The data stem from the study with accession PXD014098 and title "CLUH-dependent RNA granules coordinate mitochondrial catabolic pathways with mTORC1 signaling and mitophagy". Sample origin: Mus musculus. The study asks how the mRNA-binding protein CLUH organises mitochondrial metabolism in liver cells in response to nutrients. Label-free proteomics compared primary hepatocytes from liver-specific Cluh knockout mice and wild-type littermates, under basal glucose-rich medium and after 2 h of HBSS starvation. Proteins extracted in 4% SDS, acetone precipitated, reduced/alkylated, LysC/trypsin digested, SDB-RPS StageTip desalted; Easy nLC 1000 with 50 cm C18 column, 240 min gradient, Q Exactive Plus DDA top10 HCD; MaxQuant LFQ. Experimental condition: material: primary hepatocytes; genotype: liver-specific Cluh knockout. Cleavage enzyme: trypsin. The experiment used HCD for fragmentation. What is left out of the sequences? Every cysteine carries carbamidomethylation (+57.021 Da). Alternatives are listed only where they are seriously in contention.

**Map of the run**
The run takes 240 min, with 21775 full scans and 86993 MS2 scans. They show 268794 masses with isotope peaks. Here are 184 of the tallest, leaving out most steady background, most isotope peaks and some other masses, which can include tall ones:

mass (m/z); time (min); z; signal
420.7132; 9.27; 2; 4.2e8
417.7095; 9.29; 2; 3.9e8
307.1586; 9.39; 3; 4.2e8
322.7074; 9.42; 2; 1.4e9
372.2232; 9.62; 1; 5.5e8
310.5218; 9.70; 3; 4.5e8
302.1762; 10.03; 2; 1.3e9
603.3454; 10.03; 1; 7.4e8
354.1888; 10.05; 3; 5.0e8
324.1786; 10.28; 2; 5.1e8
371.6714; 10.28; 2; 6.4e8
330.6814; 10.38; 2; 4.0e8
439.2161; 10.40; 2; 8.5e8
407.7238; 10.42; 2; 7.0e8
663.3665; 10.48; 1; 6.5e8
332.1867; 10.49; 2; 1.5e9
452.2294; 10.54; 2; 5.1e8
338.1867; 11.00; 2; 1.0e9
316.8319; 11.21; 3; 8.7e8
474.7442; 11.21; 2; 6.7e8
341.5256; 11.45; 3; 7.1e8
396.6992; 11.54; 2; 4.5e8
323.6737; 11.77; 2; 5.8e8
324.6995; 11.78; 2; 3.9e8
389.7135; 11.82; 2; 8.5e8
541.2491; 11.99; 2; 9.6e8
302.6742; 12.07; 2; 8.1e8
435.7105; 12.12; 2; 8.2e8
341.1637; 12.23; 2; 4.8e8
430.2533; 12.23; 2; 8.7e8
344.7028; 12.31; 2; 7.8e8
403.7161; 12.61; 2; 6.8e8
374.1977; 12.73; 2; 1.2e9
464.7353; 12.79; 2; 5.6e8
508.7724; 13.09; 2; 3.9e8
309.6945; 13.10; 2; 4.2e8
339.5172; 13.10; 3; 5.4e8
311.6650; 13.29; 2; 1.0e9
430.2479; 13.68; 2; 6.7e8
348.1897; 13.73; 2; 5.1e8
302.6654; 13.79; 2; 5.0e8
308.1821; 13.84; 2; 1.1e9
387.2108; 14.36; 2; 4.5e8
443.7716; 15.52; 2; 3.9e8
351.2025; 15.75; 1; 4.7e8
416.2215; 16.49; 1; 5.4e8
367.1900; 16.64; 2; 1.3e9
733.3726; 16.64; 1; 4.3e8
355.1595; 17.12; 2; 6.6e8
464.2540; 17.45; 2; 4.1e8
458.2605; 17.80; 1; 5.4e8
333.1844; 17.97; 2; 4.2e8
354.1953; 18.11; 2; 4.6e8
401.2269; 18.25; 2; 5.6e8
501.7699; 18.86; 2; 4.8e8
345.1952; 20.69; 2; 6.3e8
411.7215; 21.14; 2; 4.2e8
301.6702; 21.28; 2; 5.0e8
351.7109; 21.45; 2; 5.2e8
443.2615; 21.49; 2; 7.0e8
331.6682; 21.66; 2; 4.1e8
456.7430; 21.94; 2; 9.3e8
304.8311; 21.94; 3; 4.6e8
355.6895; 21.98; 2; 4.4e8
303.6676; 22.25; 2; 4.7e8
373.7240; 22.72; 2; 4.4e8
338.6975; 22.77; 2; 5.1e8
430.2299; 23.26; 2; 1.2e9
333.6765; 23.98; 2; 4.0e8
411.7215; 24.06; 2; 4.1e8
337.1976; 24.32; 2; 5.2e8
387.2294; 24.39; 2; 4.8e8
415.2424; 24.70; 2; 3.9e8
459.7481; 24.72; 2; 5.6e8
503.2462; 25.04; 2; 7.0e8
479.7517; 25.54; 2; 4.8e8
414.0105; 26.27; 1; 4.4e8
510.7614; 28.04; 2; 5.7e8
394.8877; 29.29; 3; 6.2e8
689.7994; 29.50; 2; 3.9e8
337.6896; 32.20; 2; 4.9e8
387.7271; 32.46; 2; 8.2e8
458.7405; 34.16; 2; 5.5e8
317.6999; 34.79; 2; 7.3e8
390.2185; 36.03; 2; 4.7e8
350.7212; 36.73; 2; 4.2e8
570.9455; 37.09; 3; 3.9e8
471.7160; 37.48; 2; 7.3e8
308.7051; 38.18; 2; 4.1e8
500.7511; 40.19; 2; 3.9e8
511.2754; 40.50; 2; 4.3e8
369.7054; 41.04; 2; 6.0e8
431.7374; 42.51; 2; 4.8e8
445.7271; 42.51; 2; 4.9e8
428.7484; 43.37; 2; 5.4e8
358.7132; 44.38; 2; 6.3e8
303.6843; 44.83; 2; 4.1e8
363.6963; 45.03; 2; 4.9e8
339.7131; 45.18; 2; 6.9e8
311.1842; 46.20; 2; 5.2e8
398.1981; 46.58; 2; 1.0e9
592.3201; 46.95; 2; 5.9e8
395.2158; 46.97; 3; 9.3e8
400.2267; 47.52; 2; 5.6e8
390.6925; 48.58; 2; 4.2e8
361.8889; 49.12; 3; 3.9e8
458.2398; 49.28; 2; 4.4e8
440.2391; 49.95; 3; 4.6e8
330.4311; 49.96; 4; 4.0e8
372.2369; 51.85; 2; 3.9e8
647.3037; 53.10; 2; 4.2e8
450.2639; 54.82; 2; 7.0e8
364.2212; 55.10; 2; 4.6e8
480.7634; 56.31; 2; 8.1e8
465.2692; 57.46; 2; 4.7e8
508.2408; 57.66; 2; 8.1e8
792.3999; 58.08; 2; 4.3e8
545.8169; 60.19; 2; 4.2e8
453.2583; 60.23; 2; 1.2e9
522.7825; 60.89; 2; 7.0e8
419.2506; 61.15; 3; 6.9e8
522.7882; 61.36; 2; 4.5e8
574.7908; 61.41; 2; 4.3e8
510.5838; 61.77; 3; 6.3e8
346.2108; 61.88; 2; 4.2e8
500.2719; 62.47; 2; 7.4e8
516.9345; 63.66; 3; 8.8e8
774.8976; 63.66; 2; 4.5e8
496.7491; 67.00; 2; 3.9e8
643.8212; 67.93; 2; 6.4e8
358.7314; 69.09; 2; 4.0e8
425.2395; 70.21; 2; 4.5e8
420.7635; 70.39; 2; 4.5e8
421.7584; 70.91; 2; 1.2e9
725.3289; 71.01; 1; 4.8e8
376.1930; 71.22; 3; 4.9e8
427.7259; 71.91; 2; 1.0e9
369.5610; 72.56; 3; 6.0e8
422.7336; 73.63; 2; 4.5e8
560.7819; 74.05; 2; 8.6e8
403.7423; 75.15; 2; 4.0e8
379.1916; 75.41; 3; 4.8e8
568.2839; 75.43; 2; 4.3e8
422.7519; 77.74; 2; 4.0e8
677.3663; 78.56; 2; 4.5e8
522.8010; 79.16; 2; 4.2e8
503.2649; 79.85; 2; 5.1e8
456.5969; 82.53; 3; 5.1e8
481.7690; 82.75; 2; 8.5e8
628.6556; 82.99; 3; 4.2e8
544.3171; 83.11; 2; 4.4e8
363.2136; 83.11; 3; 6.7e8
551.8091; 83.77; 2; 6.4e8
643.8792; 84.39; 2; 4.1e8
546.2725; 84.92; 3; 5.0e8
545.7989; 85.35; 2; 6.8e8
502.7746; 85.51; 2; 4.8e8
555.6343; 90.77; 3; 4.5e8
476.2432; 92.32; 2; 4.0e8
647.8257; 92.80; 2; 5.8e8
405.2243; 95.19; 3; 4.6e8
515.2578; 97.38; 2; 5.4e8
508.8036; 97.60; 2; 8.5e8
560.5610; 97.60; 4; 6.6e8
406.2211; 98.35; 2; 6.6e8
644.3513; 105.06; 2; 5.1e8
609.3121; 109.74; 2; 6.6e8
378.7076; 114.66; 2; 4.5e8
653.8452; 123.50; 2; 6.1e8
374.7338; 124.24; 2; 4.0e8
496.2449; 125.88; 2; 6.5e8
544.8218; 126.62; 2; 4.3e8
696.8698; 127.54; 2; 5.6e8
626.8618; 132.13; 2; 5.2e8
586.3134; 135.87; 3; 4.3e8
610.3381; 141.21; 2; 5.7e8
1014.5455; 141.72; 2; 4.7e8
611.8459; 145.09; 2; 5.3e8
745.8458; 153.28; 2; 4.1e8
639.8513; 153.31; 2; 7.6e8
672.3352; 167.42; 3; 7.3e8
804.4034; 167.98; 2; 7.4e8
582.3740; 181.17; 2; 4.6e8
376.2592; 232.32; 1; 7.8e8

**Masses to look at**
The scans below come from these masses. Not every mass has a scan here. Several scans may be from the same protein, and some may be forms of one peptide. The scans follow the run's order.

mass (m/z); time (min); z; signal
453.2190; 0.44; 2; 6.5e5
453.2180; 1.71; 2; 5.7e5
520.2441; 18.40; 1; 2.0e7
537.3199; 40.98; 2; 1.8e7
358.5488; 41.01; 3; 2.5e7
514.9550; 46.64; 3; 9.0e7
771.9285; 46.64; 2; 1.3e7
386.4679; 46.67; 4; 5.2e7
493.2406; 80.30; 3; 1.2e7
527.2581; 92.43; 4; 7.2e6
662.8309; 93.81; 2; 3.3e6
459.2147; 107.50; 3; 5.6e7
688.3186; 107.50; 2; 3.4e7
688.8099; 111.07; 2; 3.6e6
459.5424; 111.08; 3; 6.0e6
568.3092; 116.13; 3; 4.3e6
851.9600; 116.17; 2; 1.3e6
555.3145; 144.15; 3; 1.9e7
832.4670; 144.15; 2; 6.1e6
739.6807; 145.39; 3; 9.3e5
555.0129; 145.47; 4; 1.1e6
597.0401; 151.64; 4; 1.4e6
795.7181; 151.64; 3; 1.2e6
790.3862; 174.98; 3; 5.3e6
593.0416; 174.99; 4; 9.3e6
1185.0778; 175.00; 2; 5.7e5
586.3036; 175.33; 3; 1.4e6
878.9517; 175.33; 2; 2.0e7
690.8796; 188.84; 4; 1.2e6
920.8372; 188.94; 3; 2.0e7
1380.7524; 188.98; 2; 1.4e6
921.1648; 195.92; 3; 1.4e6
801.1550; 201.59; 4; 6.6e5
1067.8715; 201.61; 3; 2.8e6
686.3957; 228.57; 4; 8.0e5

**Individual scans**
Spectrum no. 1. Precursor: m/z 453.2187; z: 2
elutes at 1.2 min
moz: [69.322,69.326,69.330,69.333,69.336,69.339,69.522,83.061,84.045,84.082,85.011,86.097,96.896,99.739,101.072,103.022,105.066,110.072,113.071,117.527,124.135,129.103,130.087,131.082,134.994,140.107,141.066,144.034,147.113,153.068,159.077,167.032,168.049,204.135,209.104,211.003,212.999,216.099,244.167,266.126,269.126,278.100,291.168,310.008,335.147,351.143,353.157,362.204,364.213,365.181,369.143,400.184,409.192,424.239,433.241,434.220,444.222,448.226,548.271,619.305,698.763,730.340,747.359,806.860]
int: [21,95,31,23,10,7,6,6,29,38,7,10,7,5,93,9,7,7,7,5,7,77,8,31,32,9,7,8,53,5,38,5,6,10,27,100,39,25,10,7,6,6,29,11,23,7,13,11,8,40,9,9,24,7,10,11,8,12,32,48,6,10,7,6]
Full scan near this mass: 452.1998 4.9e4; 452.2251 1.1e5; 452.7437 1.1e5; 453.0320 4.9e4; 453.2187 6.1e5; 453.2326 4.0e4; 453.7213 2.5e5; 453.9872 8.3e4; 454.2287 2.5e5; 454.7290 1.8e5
Peak annotations:
- 147.113: y1 +K
- 204.135: y2 +G
- 291.168: y3 +S
- 362.204: y4 +A
- 433.241: y5 +A
- 548.271: y6 +D
- 619.305: y7 +A
- 747.359: y8 +Q
- 159.077: b2 +AS
- 129.103: y1-H2O
- 130.087: y1-NH3
- 266.126: y6-NH3++
- 730.340: y8-NH3
- 365.181: y8-H2O++
- 409.192: y9-NH3++
- 141.066: b2-H2O
- 269.126: b3-H2O
- 131.082: a2
- 216.099: int(ASG)
- 84.045: Imm-Q-NH3
- 84.082: Imm-K-NH3
- 101.072: Imm-Q
Best candidate: ASQADAASGK 0.99
From: D-beta-hydroxybutyrate dehydrogenase, mitochondrial (Bdh1, Q80XN0)

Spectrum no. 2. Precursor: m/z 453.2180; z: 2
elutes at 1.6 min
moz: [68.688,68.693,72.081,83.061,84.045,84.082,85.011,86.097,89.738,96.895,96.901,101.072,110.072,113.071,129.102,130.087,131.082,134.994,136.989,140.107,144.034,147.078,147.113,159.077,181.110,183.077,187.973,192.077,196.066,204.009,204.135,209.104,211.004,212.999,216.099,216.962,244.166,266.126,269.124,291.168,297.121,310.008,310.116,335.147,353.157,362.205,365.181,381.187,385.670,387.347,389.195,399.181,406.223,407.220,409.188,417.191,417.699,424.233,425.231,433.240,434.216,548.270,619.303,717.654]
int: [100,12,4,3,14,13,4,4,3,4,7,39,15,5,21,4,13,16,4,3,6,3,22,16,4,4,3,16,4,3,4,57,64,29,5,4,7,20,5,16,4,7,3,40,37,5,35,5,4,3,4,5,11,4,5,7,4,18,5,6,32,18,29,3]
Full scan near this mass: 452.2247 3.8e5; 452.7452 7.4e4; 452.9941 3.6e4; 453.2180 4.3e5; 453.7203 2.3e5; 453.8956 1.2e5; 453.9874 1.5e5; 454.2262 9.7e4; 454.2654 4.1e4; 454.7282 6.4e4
Same precursor as scan 1 and at about the same time. Recurring here: that scan's b2, y1, y2, y3, y4, y5, y6 and y7.
Peak annotations:
- 147.113: y1 +K
- 204.135: y2 +G
- 291.168: y3 +S
- 362.205: y4 +A
- 433.240: y5 +A
- 548.270: y6 +D
- 619.303: y7 +A
- 417.699: y9++ +SQ
- 159.077: b2 +AS
- 129.102: y1-H2O
- 130.087: y1-NH3
- 266.126: y6-NH3++
- 365.181: y8-H2O++
- 409.188: y9-NH3++
- 269.124: b3-H2O
- 131.082: a2
- 216.099: int(ASG)
- 84.045: Imm-Q-NH3
- 84.082: Imm-K-NH3
- 101.072: Imm-Q
Best candidate: ASQADAASGK 0.90
From: D-beta-hydroxybutyrate dehydrogenase, mitochondrial (Bdh1, Q80XN0)

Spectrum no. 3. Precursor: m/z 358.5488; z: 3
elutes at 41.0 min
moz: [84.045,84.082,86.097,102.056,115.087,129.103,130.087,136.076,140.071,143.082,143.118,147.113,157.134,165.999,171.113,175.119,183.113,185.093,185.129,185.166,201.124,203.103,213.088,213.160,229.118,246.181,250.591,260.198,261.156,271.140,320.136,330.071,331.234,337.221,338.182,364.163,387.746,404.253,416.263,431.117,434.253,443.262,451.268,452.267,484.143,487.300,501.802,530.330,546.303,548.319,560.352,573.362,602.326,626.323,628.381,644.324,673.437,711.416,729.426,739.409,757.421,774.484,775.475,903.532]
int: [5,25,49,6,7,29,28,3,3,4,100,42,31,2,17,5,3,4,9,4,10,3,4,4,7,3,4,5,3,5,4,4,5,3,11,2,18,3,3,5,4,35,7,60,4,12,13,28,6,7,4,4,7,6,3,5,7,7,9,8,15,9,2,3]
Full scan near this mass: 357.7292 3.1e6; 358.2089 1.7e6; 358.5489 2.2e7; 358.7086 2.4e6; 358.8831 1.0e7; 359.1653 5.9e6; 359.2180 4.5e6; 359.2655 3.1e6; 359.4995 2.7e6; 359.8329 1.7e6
Peak annotations:
- 147.113: y1 +K
- 260.198: y2 +L
- 404.253: y4 +SG
- 560.352: y5 +R
- 673.437: y6 +I
- 337.221: y6++
- 774.484: y7 +T
- 387.746: y7++
- 903.532: y8 +E
- 452.267: y8++
- 501.802: y9++ +V
- 171.113: b2 +AV
- 757.421: b7
- 129.103: y1-H2O
- 130.087: y1-NH3
- 443.262: y8-H2O++
- 739.409: b7-H2O
- 143.118: a2
- 729.426: a7
- 201.124: int(VE-CO)
- 229.118: int(VE)
- 84.045: Imm-E-H2O
- 84.082: Imm-K-NH3
- 86.097: Imm-L/I
- 102.056: Imm-E
Best candidate: AVETIRSGLK 0.99
From: D-beta-hydroxybutyrate dehydrogenase, mitochondrial (Bdh1, Q80XN0)

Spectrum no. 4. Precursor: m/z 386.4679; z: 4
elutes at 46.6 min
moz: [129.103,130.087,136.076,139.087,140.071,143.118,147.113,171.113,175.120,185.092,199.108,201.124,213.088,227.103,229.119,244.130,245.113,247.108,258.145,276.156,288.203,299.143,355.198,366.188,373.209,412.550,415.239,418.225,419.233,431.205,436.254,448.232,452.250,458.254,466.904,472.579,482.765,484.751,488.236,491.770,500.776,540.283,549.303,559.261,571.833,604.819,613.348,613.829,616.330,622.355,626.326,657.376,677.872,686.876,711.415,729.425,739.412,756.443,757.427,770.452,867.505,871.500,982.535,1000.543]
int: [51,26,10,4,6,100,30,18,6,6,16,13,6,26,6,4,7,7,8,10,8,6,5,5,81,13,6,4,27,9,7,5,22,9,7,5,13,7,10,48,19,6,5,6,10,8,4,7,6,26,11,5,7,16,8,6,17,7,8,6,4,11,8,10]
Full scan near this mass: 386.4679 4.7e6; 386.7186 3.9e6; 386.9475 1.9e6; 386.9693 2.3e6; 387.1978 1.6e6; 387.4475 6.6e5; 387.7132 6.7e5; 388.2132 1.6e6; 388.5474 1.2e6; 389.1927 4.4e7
Relative to scan 3, this peptide measures about 469.22 Da heavier. Recurring here: that scan's b2, b7 and y1. Shifted by that mass, divided by the ion's charge: that scan's y6++ to 571.833 (y10++ here), y7++ to 622.355 (y11++ here), y8++ to 686.876 (y12++ here).
Peak annotations:
- 147.113: y1 +K
- 276.156: y2 +E
- 373.209: y3 +P
- 488.236: y4 +D
- 616.330: y5 +K
- 571.833: y10++
- 622.355: y11++ +T
- 415.239: y11+++
- 686.876: y12++ +E
- 458.254: y12+++
- 171.113: b2 +AV
- 757.427: b7
- 129.103: y1-H2O
- 130.087: y1-NH3
- 258.145: y2-H2O
- 355.198: y3-H2O
- 613.348: y11-H2O++
- 677.872: y12-H2O++
- 739.412: b7-H2O
- 143.118: a2
- 729.425: a7
- 185.092: int(DP-CO)
- 199.108: int(PE-CO)
- 201.124: int(VE-CO)
- 213.088: int(DP)
- 227.103: int(PE)
- 229.119: int(VE)
- 244.130: int(KD)
Best candidate: AVETIRSGLKDPEK 0.99
From: D-beta-hydroxybutyrate dehydrogenase, mitochondrial (Bdh1, Q80XN0)

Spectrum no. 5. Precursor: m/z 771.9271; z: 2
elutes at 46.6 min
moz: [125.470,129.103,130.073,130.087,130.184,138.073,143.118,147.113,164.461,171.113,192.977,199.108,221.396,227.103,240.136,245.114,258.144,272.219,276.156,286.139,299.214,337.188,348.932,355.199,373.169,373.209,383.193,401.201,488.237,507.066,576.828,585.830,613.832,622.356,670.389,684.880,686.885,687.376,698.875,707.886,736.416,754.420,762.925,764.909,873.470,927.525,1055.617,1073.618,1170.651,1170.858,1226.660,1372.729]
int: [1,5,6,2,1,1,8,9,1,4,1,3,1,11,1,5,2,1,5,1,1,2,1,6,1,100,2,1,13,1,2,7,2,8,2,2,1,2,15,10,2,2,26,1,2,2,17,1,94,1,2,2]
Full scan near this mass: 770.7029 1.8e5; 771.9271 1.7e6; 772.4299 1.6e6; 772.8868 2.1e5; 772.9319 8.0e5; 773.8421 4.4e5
The same neutral mass as scan 4, in a different charge state and at about the same time. Shared peaks include scan 4's b2, y1, y2, y3, y4, y11++ and y12++.
Peak annotations:
- 147.113: y1 +K
- 276.156: y2 +E
- 373.209: y3 +P
- 488.237: y4 +D
- 873.470: y8
- 622.356: y11++ +TIR
- 686.885: y12++ +E
- 736.416: y13++ +V
- 171.113: b2 +AV
- 401.201: b4 +ET
- 670.389: b6 +IR
- 927.525: b9 +SGL
- 1055.617: b10 +K
- 1170.651: b11 +D
- 585.830: b11++
- 698.875: b13++ +PE
- 129.103: y1-H2O
- 130.087: y1-NH3
- 258.144: y2-H2O
- 355.199: y3-H2O
- 383.193: b4-H2O
- 576.828: b11-H2O++
- 143.118: a2
- 762.925: precursor-H2O++
- 199.108: int(PE-CO)
- 227.103: int(PE)
Best candidate: AVETIRSGLKDPEK 0.99
From: D-beta-hydroxybutyrate dehydrogenase, mitochondrial (Bdh1, Q80XN0)

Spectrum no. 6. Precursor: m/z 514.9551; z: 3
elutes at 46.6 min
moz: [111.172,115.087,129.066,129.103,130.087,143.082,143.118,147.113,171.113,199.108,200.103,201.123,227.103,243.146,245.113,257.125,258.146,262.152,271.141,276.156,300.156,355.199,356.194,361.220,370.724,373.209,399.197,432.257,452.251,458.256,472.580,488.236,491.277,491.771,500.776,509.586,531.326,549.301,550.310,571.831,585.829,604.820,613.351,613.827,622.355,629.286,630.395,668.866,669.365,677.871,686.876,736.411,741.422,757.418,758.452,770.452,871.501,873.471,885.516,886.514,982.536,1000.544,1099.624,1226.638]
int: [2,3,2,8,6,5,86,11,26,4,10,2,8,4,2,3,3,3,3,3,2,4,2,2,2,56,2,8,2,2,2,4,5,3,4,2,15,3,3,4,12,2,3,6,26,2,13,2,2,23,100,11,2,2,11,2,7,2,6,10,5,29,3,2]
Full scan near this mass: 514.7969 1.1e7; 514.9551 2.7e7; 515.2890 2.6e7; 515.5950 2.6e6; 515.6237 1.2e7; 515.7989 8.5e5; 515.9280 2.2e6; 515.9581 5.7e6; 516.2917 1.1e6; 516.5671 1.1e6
The same neutral mass as scan 4, at another charge and at about the same time. Shared peaks include scan 4's y1, y2, y3, y4, y10++, y11++, y12++ and y12+++.
Peak annotations:
- 147.113: y1 +K
- 276.156: y2 +E
- 373.209: y3 +P
- 488.236: y4 +D
- 873.471: y8
- 571.831: y10++ +IR
- 622.355: y11++ +T
- 686.876: y12++ +E
- 458.256: y12+++
- 736.411: y13++ +V
- 491.277: y13+++
- 171.113: b2 +AV
- 300.156: b3 +E
- 757.418: b7
- 585.829: b11++
- 129.103: y1-H2O
- 130.087: y1-NH3
- 258.146: y2-H2O
- 355.199: y3-H2O
- 613.351: y11-H2O++
- 677.871: y12-H2O++
- 143.118: a2
- 199.108: int(PE-CO)
- 227.103: int(PE)
Best candidate: AVETIRSGLKDPEK 0.99
From: D-beta-hydroxybutyrate dehydrogenase, mitochondrial (Bdh1, Q80XN0)

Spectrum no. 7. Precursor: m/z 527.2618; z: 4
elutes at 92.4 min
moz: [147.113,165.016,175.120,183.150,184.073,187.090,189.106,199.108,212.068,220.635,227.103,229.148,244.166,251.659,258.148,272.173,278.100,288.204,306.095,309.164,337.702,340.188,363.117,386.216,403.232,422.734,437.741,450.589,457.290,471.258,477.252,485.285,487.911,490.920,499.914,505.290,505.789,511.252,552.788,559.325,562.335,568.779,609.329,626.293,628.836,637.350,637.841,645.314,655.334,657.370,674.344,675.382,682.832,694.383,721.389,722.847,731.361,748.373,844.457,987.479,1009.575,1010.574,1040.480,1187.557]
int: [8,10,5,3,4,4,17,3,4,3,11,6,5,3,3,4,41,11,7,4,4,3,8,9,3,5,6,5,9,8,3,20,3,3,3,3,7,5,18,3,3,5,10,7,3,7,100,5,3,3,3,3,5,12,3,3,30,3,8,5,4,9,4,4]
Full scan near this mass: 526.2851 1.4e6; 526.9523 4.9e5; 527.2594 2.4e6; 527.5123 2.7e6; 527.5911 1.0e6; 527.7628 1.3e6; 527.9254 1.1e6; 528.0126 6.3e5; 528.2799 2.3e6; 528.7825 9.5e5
Peak annotations:
- 147.113: y1 +K
- 568.779: y8++
- 626.293: y9++ +D
- 682.832: y10++ +L
- 731.361: y11++ +P
- 487.911: y11+++
- 386.216: b3 +TRQ
- 485.285: b4 +V
- 645.314: b5 +C
- 258.148: y2-NH3
- 722.847: y11-NH3++
- 457.290: a4
Best candidate: TRQVCPLDNREWEFQK 0.90
From: E3 ubiquitin-protein ligase RBX1 (Rbx1, P62878)

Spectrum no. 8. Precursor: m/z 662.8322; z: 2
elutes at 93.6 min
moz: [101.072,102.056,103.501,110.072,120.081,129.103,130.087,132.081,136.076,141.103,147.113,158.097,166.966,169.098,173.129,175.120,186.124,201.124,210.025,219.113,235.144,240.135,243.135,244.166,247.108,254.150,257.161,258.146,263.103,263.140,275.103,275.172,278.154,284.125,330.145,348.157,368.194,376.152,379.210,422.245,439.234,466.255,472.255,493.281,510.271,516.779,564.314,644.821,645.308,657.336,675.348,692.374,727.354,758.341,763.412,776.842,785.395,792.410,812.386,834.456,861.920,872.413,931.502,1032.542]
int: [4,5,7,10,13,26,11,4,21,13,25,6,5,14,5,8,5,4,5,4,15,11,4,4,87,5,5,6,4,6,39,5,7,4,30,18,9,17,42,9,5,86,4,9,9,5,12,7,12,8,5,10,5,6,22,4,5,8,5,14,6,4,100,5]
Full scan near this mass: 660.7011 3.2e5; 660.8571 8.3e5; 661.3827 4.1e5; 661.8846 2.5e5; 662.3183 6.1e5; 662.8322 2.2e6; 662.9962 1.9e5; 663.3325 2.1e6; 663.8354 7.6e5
Peak annotations: none made
Best candidate: not identified

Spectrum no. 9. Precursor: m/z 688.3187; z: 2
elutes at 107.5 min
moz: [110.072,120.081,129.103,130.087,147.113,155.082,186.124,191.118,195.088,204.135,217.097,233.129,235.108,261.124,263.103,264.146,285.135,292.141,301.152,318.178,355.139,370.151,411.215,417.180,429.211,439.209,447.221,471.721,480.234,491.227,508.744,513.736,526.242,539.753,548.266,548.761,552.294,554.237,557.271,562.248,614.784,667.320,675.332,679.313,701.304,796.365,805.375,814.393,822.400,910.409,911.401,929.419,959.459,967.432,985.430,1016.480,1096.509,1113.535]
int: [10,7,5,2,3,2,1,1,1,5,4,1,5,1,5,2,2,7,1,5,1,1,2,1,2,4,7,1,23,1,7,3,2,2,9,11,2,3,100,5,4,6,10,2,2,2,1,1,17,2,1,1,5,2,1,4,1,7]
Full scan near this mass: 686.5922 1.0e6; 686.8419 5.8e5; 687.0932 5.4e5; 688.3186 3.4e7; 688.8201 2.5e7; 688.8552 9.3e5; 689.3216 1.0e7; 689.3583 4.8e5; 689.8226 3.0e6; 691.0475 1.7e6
Peak annotations:
- 147.113: y1 +K
- 204.135: y2 +G
- 318.178: y3 +N
- 447.221: y4 +E
- 562.248: y5 +D
- 675.332: y6 +L
- 822.400: y7 +F
- 959.459: y8 +H
- 480.234: y8++
- 1016.480: y9 +G
- 508.744: y9++
- 1113.535: y10 +P
- 557.271: y10++
- 614.784: y11++ +D
- 263.103: b2 +FD
- 417.180: b4 +PG
- 554.237: b5 +H
- 701.304: b6 +F
- 814.393: b7 +L
- 929.419: b8 +D
- 129.103: y1-H2O
- 130.087: y1-NH3
- 186.124: y2-H2O
- 301.152: y3-NH3
- 429.211: y4-H2O
- 805.375: y7-NH3
- 471.721: y8-NH3++
- 1096.509: y10-NH3
- 548.266: y10-H2O++
- 548.761: y10-NH3++
- 911.401: b8-H2O
- 235.108: a2
- 526.242: a5
- 679.313: precursor-H2O++
- 155.082: int(PG)
- 195.088: int(GH)
- 285.135: int(HF)
- 292.141: int(PGH)
- 439.209: int(PGHF)
- 552.294: int(PGHFL)
- 667.320: int(PGHFLD)
- 110.072: Imm-H
- 120.081: Imm-F
Best candidate: FDPGHFLDENGK 0.99
From: Cytochrome P450 2C54 (Cyp2c54, Q6XVG2) (or a close relative)

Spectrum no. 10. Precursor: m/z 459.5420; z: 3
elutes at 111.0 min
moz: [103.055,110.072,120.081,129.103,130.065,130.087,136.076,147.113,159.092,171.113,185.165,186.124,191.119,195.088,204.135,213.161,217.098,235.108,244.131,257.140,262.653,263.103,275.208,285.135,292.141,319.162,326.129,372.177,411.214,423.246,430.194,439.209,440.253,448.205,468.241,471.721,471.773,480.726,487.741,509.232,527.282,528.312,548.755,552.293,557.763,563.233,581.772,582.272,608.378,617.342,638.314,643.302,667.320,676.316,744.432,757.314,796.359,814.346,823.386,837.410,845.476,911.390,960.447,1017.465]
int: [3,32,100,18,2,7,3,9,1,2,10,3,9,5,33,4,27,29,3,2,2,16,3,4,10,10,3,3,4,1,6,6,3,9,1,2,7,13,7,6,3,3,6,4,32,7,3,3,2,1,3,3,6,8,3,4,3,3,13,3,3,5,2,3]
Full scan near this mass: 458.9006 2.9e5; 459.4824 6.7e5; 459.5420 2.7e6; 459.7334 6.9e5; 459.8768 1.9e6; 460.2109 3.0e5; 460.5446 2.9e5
Compared with scan 9, the neutral mass is about 0.98 Da heavier. Recurring here: scan 9's b2, y1 and y2. Shifted by that mass: scan 9's y3 to 319.162, y4 to 448.205, y5 to 563.233, y6 to 676.316, y7 to 823.386.
Peak annotations:
- 147.113: y1 +K
- 204.135: y2 +G
- 319.162: y3 +N(+0.98)
- 448.205: y4 +E
- 563.233: y5 +D
- 676.316: y6 +L
- 823.386: y7 +F
- 960.447: y8 +H
- 480.726: y8++
- 1017.465: y9 +G
- 509.232: y9++
- 557.763: y10++ +P
- 372.177: y10+++
- 263.103: b2 +FD
- 129.103: y1-H2O
- 130.087: y1-NH3
- 186.124: y2-H2O
- 430.194: y4-H2O
- 471.721: y8-H2O++
- 548.755: y10-H2O++
- 235.108: a2
- 195.088: int(GH)
- 257.140: int(HF-CO)
- 285.135: int(HF)
- 292.141: int(PGH)
- 439.209: int(PGHF)
- 552.293: int(PGHFL)
- 667.320: int(PGHFLD)
- 110.072: Imm-H
- 120.081: Imm-F
Best candidate: FDPGHFLDEN(+0.98)GK 0.99
From: Cytochrome P450 2C54 (Cyp2c54, Q6XVG2) (or a close relative)

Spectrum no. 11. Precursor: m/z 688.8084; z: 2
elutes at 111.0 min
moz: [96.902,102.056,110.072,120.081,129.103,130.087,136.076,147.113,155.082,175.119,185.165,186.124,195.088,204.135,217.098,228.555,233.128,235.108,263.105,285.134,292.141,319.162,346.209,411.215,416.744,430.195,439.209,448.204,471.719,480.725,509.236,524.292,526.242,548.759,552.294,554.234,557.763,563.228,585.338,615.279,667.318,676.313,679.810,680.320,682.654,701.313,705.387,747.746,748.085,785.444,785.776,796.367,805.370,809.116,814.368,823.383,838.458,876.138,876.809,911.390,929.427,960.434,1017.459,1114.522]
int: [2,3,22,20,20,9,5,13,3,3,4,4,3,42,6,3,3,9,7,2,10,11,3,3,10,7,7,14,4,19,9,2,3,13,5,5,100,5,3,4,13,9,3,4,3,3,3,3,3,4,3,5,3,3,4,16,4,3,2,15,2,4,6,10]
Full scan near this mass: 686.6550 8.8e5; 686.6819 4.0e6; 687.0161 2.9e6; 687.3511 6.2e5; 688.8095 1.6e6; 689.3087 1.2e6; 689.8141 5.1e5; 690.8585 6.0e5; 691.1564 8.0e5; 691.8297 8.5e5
The same neutral mass as scan 10, at another charge and at about the same time. The peaks in common include scan 10's y5, y6, y7, y8, y8++, y9, y9++ and y10++.
Peak annotations:
- 147.113: y1 +K
- 204.135: y2 +G
- 319.162: y3 +N(+0.98)
- 448.204: y4 +E
- 563.228: y5 +D
- 676.313: y6 +L
- 823.383: y7 +F
- 960.434: y8 +H
- 480.725: y8++
- 1017.459: y9 +G
- 509.236: y9++
- 1114.522: y10 +P
- 557.763: y10++
- 615.279: y11++ +D
- 263.105: b2 +FD
- 554.234: b5 +PGH
- 701.313: b6 +F
- 929.427: b8 +LD
- 129.103: y1-H2O
- 130.087: y1-NH3
- 186.124: y2-H2O
- 430.195: y4-H2O
- 805.370: y7-H2O
- 471.719: y8-H2O++
- 548.759: y10-H2O++
- 796.367: b7-H2O
- 911.390: b8-H2O
- 235.108: a2
- 526.242: a5
- 679.810: precursor-H2O++
- 155.082: int(PG)
- 195.088: int(GH)
- 285.134: int(HF)
- 292.141: int(PGH)
- 439.209: int(PGHF)
- 552.294: int(PGHFL)
- 667.318: int(PGHFLD)
- 102.056: Imm-E
- 110.072: Imm-H
- 120.081: Imm-F
Best candidate: FDPGHFLDEN(+0.98)GK 0.99
From: Cytochrome P450 2C54 (Cyp2c54, Q6XVG2) (or a close relative)

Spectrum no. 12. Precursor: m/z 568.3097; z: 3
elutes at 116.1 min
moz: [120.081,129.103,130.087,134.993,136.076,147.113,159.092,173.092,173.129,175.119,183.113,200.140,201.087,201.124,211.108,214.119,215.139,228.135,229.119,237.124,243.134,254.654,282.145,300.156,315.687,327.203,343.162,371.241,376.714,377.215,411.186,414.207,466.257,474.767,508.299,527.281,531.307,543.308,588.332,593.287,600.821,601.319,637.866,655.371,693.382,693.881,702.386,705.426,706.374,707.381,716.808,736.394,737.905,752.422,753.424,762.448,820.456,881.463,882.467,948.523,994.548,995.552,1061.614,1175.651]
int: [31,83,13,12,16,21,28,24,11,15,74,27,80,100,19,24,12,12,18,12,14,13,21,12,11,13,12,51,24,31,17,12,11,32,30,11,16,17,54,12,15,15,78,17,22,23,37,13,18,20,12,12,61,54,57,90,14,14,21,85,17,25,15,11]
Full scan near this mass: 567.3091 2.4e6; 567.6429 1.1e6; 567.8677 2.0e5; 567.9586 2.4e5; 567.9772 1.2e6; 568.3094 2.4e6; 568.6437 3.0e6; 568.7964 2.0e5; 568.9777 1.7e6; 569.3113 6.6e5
Peak annotations:
- 147.113: y1 +K
- 705.426: y6
- 762.448: y7 +G
- 948.523: y8 +W
- 474.767: y8++
- 1061.614: y9 +L
- 531.307: y9++
- 1175.651: y10 +N
- 588.332: y10++
- 637.866: y11++ +V
- 702.386: y12++ +E
- 737.905: y13++ +A
- 229.119: b2 +EV
- 300.156: b3 +A
- 129.103: y1-H2O
- 130.087: y1-NH3
- 466.257: y8-NH3++
- 693.382: y12-H2O++
- 211.108: b2-H2O
- 282.145: b3-H2O
- 411.186: b4-H2O
- 201.124: a2
- 173.092: int(AE-CO)
- 200.140: int(NL-CO)
- 201.087: int(AE)
- 214.119: int(VN)
- 228.135: int(NL)
- 327.203: int(VNL)
- 343.162: int(EVN)
- 159.092: Imm-W
- 693.881: y12-H2O++ iso1
Best candidate: EVAEVNLWGTVRTTK 0.99
From: D-beta-hydroxybutyrate dehydrogenase, mitochondrial (Bdh1, Q80XN0)

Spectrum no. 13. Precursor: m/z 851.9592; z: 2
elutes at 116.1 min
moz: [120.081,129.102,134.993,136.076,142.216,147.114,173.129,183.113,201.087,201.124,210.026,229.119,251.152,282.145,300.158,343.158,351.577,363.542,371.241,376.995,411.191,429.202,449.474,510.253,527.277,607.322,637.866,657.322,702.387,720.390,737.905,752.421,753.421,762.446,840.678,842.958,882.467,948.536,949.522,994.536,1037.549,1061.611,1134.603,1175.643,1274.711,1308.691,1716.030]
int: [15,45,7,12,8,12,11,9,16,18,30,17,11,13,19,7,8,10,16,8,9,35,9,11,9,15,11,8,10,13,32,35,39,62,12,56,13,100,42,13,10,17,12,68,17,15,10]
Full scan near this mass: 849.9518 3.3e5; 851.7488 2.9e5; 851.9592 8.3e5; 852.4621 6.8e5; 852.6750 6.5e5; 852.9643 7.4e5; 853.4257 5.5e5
Same neutral mass as scan 12, in a different charge state and at about the same time. Shared peaks include scan 12's y1, y7, y8, y9, y10, y11++, y12++ and y13++.
Peak annotations:
- 147.114: y1 +K
- 762.446: y7
- 948.536: y8 +W
- 1061.611: y9 +L
- 1175.643: y10 +N
- 1274.711: y11 +V
- 637.866: y11++
- 702.387: y12++ +E
- 737.905: y13++ +A
- 229.119: b2 +EV
- 300.158: b3 +A
- 429.202: b4 +E
- 129.102: y1-H2O
- 282.145: b3-H2O
- 411.191: b4-H2O
- 510.253: b5-H2O
- 201.124: a2
- 842.958: precursor-H2O++
- 201.087: int(AE)
Best candidate: EVAEVNLWGTVRTTK 0.99
From: D-beta-hydroxybutyrate dehydrogenase, mitochondrial (Bdh1, Q80XN0)

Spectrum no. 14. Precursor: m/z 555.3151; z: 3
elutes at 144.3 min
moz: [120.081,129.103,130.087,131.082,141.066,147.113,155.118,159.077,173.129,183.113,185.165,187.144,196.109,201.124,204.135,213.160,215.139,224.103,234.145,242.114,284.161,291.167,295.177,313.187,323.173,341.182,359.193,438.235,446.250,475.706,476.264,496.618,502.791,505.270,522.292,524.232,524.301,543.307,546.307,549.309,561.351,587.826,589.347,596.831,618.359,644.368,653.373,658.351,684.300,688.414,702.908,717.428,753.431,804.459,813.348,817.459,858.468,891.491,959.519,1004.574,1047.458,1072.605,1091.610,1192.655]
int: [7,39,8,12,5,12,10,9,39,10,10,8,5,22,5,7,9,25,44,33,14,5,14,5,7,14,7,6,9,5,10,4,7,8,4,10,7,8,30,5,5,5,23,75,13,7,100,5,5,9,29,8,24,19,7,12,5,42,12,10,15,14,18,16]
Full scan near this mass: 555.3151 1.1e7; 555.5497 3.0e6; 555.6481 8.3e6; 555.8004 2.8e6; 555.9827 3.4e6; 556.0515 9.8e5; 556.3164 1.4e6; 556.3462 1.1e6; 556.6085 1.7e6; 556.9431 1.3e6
Peak annotations:
- 147.113: y1 +K
- 234.145: y2 +S
- 505.270: y4 +RD
- 618.359: y5 +L
- 717.428: y6 +V
- 804.459: y7 +S
- 891.491: y8 +S
- 446.250: y8++
- 1004.574: y9 +L
- 502.791: y9++
- 1091.610: y10 +S
- 546.307: y10++
- 1192.655: y11 +T
- 596.831: y11++
- 653.373: y12++ +I
- 702.908: y13++ +V
- 753.431: y14++ +T
- 159.077: b2 +GT
- 359.193: b4 +TV
- 129.103: y1-H2O
- 130.087: y1-NH3
- 587.826: y11-H2O++
- 644.368: y12-H2O++
- 141.066: b2-H2O
- 242.114: b3-H2O
- 341.182: b4-H2O
- 131.082: a2
- 549.309: precursor-H2O+++
- 173.129: int(TV-CO)
- 183.113: int(TV-H2O)
- 185.165: int(VI-CO)
- 187.144: int(IT-CO)
- 201.124: int(TV)
- 213.160: int(VI)
- 215.139: int(IT)
Best candidate: GTTVITSLSSVLRDSK 0.99
From: Cytochrome P450 2C54 (Cyp2c54, Q6XVG2)

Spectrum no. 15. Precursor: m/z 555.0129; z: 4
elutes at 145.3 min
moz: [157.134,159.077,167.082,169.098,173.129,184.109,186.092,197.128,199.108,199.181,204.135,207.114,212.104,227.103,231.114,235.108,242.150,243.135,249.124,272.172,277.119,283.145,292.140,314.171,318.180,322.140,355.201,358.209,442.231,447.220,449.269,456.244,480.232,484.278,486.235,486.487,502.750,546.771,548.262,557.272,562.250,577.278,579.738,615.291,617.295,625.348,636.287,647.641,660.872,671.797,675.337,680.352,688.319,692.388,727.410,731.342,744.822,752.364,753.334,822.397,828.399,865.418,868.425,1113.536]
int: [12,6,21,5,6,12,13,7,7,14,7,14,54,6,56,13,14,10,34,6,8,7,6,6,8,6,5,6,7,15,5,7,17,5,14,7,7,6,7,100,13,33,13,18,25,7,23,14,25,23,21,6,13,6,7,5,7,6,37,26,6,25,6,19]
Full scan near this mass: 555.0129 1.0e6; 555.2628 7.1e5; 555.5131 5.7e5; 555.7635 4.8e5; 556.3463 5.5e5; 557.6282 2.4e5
Against scan 9, this peptide measures about 841.40 Da heavier. Recurring here: scan 9's y3, y4, y5, y6, y7, y8++, y10 and y10++.
Peak annotations:
- 204.135: y2 +GK
- 318.180: y3 +N
- 447.220: y4 +E
- 562.250: y5 +D
- 675.337: y6 +L
- 822.397: y7 +F
- 480.232: y8++ +H
- 1113.536: y10 +PG
- 557.272: y10++
- 688.319: y12++ +FD
- 752.364: y13++ +K
- 865.418: y15++ +PE
- 577.278: y15+++
- 615.291: y16+++ +N
- 647.641: y17+++ +P
- 277.119: b2 +EF
- 828.399: b14++
- 548.262: y10-H2O++
- 486.235: b8-H2O++
- 249.124: a2
- 184.109: int(PN-CO)
- 199.108: int(PE-CO)
- 212.104: int(PN)
- 227.103: int(PE)
- 292.140: int(PGH)
- 355.201: int(PEK)
- 617.295: int(PEKFD)
Best candidate: EFPNPEKFDPGHFLDENGK 0.99
From: Cytochrome P450 2C54 (Cyp2c54, Q6XVG2) (or a close relative)

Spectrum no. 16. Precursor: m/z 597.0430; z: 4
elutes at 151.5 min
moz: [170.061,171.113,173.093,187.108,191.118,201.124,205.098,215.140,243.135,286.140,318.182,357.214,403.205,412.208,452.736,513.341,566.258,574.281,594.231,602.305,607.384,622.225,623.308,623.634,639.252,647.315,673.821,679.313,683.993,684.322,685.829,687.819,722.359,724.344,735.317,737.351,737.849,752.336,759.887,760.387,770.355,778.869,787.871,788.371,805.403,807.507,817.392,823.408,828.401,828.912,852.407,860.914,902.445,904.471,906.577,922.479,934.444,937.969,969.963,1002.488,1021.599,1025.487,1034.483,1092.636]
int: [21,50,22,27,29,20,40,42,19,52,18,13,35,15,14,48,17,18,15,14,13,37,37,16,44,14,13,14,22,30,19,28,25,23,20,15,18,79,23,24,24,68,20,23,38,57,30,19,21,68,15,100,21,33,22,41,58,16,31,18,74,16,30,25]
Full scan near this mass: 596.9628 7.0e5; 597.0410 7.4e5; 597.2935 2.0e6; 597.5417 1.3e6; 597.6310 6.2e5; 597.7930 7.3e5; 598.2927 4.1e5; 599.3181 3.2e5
Peak annotations:
- 513.341: y5
- 759.887: y12++
- 817.392: y13++ +D
- 860.914: y14++ +S
- 574.281: y14+++
- 934.444: y15++ +F
- 623.308: y15+++
- 969.963: y16++ +A
- 1034.483: y17++ +E
- 205.098: b2 +FG
- 318.182: b3 +I
- 828.912: y14-CH4SO++
- 852.407: y14-NH3++
- 902.445: y15-CH4SO++
- 937.969: y16-CH4SO++
- 1002.488: y17-CH4SO++
- 1025.487: y17-H2O++
- 647.315: b6-H2O
- 760.387: y12++ iso1
Best candidate: FGIEAFSDCLRYEM(+15.99)HPLGVK 0.90
From: D-beta-hydroxybutyrate dehydrogenase, mitochondrial (Bdh1, Q80XN0)

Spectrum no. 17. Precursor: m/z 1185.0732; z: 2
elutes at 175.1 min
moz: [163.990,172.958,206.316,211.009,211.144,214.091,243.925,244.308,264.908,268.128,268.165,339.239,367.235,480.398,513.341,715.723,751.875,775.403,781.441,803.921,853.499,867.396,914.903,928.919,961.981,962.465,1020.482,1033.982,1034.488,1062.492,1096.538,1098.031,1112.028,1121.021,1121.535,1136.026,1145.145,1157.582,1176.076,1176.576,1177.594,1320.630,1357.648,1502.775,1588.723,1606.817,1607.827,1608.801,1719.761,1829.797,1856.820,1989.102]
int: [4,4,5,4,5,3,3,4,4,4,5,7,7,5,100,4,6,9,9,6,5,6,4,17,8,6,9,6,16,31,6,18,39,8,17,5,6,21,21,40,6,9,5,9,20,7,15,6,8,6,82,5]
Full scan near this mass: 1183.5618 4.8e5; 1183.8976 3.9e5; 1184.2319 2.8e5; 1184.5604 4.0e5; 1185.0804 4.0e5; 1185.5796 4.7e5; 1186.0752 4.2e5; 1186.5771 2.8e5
Peak annotations:
- 513.341: y5
- 781.441: y7 +MH
- 1502.775: y12
- 961.981: y16++
- 867.396: b8
- 1588.723: b13
- 1719.761: b14 +M
- 1856.820: b15 +H
- 928.919: b15++
- 1033.982: b17++ +PL
- 1062.492: b18++ +G
- 1112.028: b19++ +V
- 1176.076: precursor-H2O++
- 1176.576: precursor-NH3++
- 211.144: int(PL)
- 268.165: int(PLG)
- 367.235: int(PLGV)
- 1034.488: b17++ iso1
Best candidate: FGIEAFSDCLRYEMHPLGVK 0.90
From: D-beta-hydroxybutyrate dehydrogenase, mitochondrial (Bdh1, Q80XN0)

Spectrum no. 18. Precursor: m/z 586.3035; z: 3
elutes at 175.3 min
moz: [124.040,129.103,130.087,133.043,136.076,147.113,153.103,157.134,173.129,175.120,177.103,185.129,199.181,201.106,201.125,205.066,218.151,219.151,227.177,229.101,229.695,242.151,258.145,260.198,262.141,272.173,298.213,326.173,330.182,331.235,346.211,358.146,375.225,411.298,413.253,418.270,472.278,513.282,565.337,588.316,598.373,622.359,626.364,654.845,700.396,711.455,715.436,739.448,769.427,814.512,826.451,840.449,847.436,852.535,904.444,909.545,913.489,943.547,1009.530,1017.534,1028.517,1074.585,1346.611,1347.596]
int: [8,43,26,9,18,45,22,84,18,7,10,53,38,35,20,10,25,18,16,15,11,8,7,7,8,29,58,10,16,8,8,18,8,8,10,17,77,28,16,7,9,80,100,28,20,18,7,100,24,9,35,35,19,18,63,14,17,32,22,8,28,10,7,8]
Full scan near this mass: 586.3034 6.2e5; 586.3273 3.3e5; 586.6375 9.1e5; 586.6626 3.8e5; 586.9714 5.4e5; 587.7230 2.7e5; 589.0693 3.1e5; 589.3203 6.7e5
Peak annotations:
- 147.113: y1 +K
- 218.151: y2 +A
- 331.235: y3 +L
- 418.270: y4 +S
- 565.337: y5 +F
- 622.359: y6 +G
- 769.427: y7 +F
- 826.451: y8 +G
- 913.489: y9 +S
- 1028.517: y10 +D
- 1346.611: y13 +TGC
- 185.129: b2 +AI
- 298.213: b3 +L
- 411.298: b4 +I
- 129.103: y1-H2O
- 130.087: y1-NH3
- 201.125: y2-NH3
- 157.134: a2
- 133.043: Imm-C(cam)
Best candidate: AILITGCDSGFGFSLAK 0.99
From: D-beta-hydroxybutyrate dehydrogenase, mitochondrial (Bdh1, Q80XN0)

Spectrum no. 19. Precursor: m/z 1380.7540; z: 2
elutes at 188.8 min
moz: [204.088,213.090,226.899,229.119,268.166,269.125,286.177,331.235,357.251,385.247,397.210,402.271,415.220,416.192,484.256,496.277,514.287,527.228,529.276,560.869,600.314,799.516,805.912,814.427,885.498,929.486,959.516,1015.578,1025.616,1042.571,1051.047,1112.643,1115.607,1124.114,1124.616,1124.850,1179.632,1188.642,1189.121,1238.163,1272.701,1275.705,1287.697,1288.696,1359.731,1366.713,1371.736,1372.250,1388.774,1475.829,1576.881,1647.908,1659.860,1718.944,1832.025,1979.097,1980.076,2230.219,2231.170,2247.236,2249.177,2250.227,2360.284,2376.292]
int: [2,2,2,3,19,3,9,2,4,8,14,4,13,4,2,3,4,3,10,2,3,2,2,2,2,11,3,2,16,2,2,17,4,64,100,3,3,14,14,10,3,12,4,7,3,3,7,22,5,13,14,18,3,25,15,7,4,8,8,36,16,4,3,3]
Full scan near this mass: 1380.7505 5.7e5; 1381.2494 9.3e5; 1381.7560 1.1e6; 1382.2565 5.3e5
Peak annotations:
- 331.235: y3 +IAK
- 402.271: y4 +A
- 799.516: y7 +RIQ
- 1025.616: y9 +PE
- 1112.643: y10 +S
- 1275.705: y11 +Y
- 1388.774: y12 +L
- 1475.829: y13 +S
- 1576.881: y14 +T
- 1647.908: y15 +A
- 1718.944: y16 +A
- 1832.025: y17 +I
- 1979.097: y18 +F
- 2247.236: y21 +PGN
- 1124.114: y21++
- 2376.292: y22 +E
- 1188.642: y22++
- 1238.163: y23++ +V
- 1287.697: y24++ +V
- 286.177: b3 +VSV
- 385.247: b4 +V
- 514.287: b5 +E
- 929.486: b9
- 1042.571: b10 +I
- 2231.170: b21
- 2230.219: y21-NH3
- 1115.607: y21-NH3++
- 1179.632: y22-H2O++
- 268.166: b3-H2O
- 496.277: b5-H2O
- 1051.047: b20-NH3++
- 357.251: a4
- 1371.736: precursor-H2O++
- 1372.250: precursor-NH3++
- 229.119: int(VE)
- 269.125: int(PGN)
- 415.220: int(SVVE)
- 416.192: int(PGNF)
- 529.276: int(PGNFI)
- 600.314: int(PGNFIA)
- 1124.616: y21++ iso1
Best candidate: VSVVEPGNFIAATSLYSPERIQAIAK 0.99
From: D-beta-hydroxybutyrate dehydrogenase, mitochondrial (Bdh1, Q80XN0)

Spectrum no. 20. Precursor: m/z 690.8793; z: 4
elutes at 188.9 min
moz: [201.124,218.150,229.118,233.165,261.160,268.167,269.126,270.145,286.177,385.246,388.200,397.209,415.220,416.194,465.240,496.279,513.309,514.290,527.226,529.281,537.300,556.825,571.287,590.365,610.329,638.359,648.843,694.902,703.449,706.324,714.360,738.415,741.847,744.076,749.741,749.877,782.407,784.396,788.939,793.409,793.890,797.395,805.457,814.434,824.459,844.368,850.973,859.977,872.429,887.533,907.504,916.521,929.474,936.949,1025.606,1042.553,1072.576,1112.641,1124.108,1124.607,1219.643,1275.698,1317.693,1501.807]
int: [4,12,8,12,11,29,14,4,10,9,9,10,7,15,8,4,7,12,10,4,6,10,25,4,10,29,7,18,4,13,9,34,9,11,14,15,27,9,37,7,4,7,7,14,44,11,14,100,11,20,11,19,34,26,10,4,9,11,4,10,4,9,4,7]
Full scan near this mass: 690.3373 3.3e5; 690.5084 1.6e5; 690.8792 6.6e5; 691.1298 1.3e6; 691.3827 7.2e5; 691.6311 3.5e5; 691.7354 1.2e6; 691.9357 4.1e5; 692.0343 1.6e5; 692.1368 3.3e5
The same neutral mass as scan 19, at another charge and at about the same time. Recurring here: scan 19's b4, b5, b9, b10, y9, y10, y11 and y21++.
Peak annotations:
- 218.150: y2 +AK
- 1025.606: y9
- 513.309: y9++
- 1112.641: y10 +S
- 556.825: y10++
- 1275.698: y11 +Y
- 638.359: y11++
- 694.902: y12++ +L
- 738.415: y13++ +S
- 788.939: y14++ +T
- 824.459: y15++ +A
- 859.977: y16++ +A
- 916.521: y17++ +I
- 1124.108: y21++
- 749.741: y21+++
- 286.177: b3 +VSV
- 385.246: b4 +V
- 514.290: b5 +E
- 782.407: b8 +PGN
- 929.474: b9 +F
- 1042.553: b10 +I
- 201.124: y2-NH3
- 850.973: y16-H2O++
- 907.504: y17-H2O++
- 268.167: b3-H2O
- 496.279: b5-H2O
- 229.118: int(VE)
- 233.165: int(FI-CO)
- 261.160: int(FI)
- 269.126: int(PGN)
- 415.220: int(SVVE)
- 416.194: int(PGNF)
- 529.281: int(PGNFI)
Best candidate: VSVVEPGNFIAATSLYSPERIQAIAK 0.99
From: D-beta-hydroxybutyrate dehydrogenase, mitochondrial (Bdh1, Q80XN0)

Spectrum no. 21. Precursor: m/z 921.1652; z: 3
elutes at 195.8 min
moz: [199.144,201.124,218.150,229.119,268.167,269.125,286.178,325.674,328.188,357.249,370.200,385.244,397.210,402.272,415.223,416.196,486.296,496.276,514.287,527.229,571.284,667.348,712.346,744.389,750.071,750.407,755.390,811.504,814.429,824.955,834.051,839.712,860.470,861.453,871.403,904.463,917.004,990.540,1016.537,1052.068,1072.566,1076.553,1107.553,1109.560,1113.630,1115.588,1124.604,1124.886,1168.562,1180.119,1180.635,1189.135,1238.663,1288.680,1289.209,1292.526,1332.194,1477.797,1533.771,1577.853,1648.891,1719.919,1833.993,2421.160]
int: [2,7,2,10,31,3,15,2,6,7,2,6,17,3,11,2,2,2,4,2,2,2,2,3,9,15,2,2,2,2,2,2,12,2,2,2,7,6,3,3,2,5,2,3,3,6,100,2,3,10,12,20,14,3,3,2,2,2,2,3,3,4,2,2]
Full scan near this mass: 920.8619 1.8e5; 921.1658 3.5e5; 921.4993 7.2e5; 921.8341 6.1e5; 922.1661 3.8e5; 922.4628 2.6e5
Relative to scan 19, the neutral mass is about 0.98 Da heavier. The peaks in common include that scan's b3, b4, b5 and y4. Shifted by that mass, divided by the ion's charge: scan 19's y10 to 1113.630, y14 to 1577.853, y15 to 1648.891, y16 to 1719.919, y21++ to 1124.604.
Peak annotations:
- 218.150: y2 +AK
- 402.272: y4 +AI
- 1113.630: y10
- 1577.853: y14
- 1648.891: y15 +A
- 824.955: y15++
- 1719.919: y16 +A
- 860.470: y16++
- 917.004: y17++ +I
- 990.540: y18++ +F
- 1124.604: y21++ +PGN
- 1189.135: y22++ +E
- 1238.663: y23++ +V
- 286.178: b3 +VSV
- 385.244: b4 +V
- 514.287: b5 +E
- 201.124: y2-NH3
- 1115.588: y21-H2O++
- 1180.119: y22-H2O++
- 268.167: b3-H2O
- 496.276: b5-H2O
- 357.249: a4
- 486.296: a5
- 199.144: int(VV)
- 229.119: int(VE)
- 269.125: int(PGN)
- 328.188: int(VVE)
- 415.223: int(SVVE)
- 416.196: int(PGNF)
Best candidate: VSVVEPGNFIAATSLYSPERIQ(+0.98)AIAK 0.80
From: D-beta-hydroxybutyrate dehydrogenase, mitochondrial (Bdh1, Q80XN0), if the peptide is right

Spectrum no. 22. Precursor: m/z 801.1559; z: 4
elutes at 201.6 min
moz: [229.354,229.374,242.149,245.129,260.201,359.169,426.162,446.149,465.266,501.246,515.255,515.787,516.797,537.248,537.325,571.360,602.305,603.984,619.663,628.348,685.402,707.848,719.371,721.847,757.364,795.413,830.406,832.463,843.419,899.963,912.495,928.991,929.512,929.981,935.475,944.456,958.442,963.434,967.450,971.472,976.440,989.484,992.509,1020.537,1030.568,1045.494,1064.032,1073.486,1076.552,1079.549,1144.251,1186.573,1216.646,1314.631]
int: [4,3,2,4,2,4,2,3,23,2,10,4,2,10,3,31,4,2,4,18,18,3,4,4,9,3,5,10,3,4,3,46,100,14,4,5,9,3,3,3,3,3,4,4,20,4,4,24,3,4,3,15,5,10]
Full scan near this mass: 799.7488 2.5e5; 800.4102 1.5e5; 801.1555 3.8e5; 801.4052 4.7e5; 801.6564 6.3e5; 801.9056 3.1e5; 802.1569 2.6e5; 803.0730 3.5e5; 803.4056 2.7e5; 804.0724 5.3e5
Peak annotations:
- 571.360: y5
- 685.402: y6 +N
- 832.463: y7 +F
- 929.512: y8 +P
- 465.266: y8++
- 1030.568: y9 +T
- 515.787: y9++
- 1216.646: y10 +W
- 359.169: b3 +DRS
- 515.255: b5 +GV
- 628.348: b6 +I
- 830.406: b8 +SD
- 944.456: b9 +N
- 1073.486: b10 +E
- 537.248: b10++
- 1186.573: b11 +L
- 1314.631: b12 +Q
- 721.847: b13++ +Q
- 757.364: b14++ +A
- 912.495: y8-NH3
- 935.475: y17-H2O++
- 1045.494: a10
- 242.149: int(LQ)
- 245.129: int(PF)
- 446.149: int(SDNE)
Best candidate: DRSGVISDNELQQALSNGTWTPFNPVTVR 0.99
From: Programmed cell death protein 6 (Pdcd6, P12815)

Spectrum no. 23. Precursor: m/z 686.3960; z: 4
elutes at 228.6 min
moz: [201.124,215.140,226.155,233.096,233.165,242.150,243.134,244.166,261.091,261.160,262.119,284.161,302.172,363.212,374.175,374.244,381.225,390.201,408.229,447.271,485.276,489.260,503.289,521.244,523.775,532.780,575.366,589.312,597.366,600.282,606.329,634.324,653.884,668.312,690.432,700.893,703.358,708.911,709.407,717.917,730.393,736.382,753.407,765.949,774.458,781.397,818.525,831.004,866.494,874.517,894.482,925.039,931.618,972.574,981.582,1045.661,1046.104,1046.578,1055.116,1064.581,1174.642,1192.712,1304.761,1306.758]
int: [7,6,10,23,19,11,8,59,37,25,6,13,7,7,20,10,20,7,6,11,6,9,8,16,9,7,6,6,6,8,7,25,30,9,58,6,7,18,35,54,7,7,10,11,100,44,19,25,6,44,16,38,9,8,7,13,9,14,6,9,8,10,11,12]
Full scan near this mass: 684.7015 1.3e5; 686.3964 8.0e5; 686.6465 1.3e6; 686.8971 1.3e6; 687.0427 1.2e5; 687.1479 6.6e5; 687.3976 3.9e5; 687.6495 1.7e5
Peak annotations:
- 244.166: y2 +PK
- 381.225: y3 +H
- 690.432: y6 +PLV
- 818.525: y7 +K
- 931.618: y8 +L
- 1045.661: y9 +N
- 1306.758: y11 +NF
- 653.884: y11++
- 717.917: y12++ +Q
- 774.458: y13++ +L
- 831.004: y14++ +I
- 874.517: y15++ +S
- 925.039: y16++ +T
- 981.582: y17++ +L
- 1055.116: y18++ +F
- 261.091: b2 +ME
- 374.175: b3 +L
- 521.244: b4 +F
- 634.324: b5 +L
- 781.397: b6 +F
- 894.482: b7 +L
- 226.155: y2-H2O
- 363.212: y3-H2O
- 709.407: y12-NH3++
- 765.949: y13-NH3++
- 972.574: y17-H2O++
- 1046.104: y18-H2O++
- 233.096: a2
- 606.329: a5
- 753.407: a6
- 201.124: int(SI)
- 215.140: int(LT)
- 233.165: int(LF-CO)
- 242.150: int(LQ)
- 243.134: int(EL)
- 261.160: int(LF)
- 262.119: int(NF)
- 284.161: int(LTS-H2O)
- 302.172: int(LTS)
- 374.244: int(LFL)
- 390.201: int(ELF)
- 408.229: int(FLF)
- 447.271: int(PLVH)
- 503.289: int(ELFL)
Best candidate: MELFLFLTSILQNFNLKPLVHPK 0.90
From: Cytochrome P450 2C54 (Cyp2c54, Q6XVG2) (or a close relative)

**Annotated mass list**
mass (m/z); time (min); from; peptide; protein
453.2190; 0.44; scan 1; ASQADAASGK; Bdh1
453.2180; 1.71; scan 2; ASQADAASGK; Bdh1
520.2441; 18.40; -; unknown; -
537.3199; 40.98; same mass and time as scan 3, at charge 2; AVETIRSGLK; Bdh1
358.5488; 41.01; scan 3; AVETIRSGLK; Bdh1
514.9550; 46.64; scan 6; AVETIRSGLKDPEK; Bdh1
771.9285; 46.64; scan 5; AVETIRSGLKDPEK; Bdh1
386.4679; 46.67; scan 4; AVETIRSGLKDPEK; Bdh1
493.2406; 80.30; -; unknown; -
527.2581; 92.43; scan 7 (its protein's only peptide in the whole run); TRQVCPLDNREWEFQK; Rbx1 (rests on one peptide)
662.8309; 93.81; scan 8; unknown; -
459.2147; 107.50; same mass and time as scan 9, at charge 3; FDPGHFLDENGK; Cyp2c54 (or a close relative)
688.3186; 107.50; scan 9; FDPGHFLDENGK; Cyp2c54 (or a close relative)
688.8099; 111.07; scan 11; FDPGHFLDEN(+0.98)GK; Cyp2c54 (or a close relative)
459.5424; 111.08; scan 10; FDPGHFLDEN(+0.98)GK; Cyp2c54 (or a close relative)
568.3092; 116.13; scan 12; EVAEVNLWGTVRTTK; Bdh1
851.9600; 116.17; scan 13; EVAEVNLWGTVRTTK; Bdh1
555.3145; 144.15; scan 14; GTTVITSLSSVLRDSK; Cyp2c54
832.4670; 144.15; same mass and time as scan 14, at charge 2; GTTVITSLSSVLRDSK; Cyp2c54
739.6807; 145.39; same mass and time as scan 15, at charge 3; EFPNPEKFDPGHFLDENGK; Cyp2c54 (or a close relative)
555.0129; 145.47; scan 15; EFPNPEKFDPGHFLDENGK; Cyp2c54 (or a close relative)
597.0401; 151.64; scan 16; FGIEAFSDCLRYEM(+15.99)HPLGVK; Bdh1
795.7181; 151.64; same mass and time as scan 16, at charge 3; FGIEAFSDCLRYEM(+15.99)HPLGVK; Bdh1
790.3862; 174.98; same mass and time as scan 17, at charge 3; FGIEAFSDCLRYEMHPLGVK; Bdh1
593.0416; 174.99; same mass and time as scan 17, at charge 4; FGIEAFSDCLRYEMHPLGVK; Bdh1
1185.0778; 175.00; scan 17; FGIEAFSDCLRYEMHPLGVK; Bdh1
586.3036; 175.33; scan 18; AILITGCDSGFGFSLAK; Bdh1
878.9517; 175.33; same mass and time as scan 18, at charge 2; AILITGCDSGFGFSLAK; Bdh1
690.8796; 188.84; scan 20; VSVVEPGNFIAATSLYSPERIQAIAK; Bdh1
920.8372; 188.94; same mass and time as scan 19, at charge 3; VSVVEPGNFIAATSLYSPERIQAIAK; Bdh1
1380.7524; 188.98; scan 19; VSVVEPGNFIAATSLYSPERIQAIAK; Bdh1
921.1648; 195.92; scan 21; VSVVEPGNFIAATSLYSPERIQ(+0.98)AIAK (uncertain); Bdh1, if the peptide is right
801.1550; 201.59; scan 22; DRSGVISDNELQQALSNGTWTPFNPVTVR; Pdcd6
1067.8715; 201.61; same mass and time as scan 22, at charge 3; DRSGVISDNELQQALSNGTWTPFNPVTVR; Pdcd6
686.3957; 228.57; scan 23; MELFLFLTSILQNFNLKPLVHPK; Cyp2c54 (or a close relative)

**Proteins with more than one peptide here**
- Scans 1, 2, 3, 4, 5, 6, 12, 13, 16, 17, 18, 19 and 20: 7 peptides of D-beta-hydroxybutyrate dehydrogenase, mitochondrial (Bdh1, Q80XN0). These scans cover residues 47-73, 123-136, 163-177 and 213-258 of its 343 residues. Scan 21 may belong here too.
- Scans 9, 10, 11, 14, 15 and 23: 4 peptides of Cytochrome P450 2C54 (Cyp2c54, Q6XVG2). These scans cover residues 384-418 and 443-465 of its 490 residues. 3 of the peptides could also come from a close relative.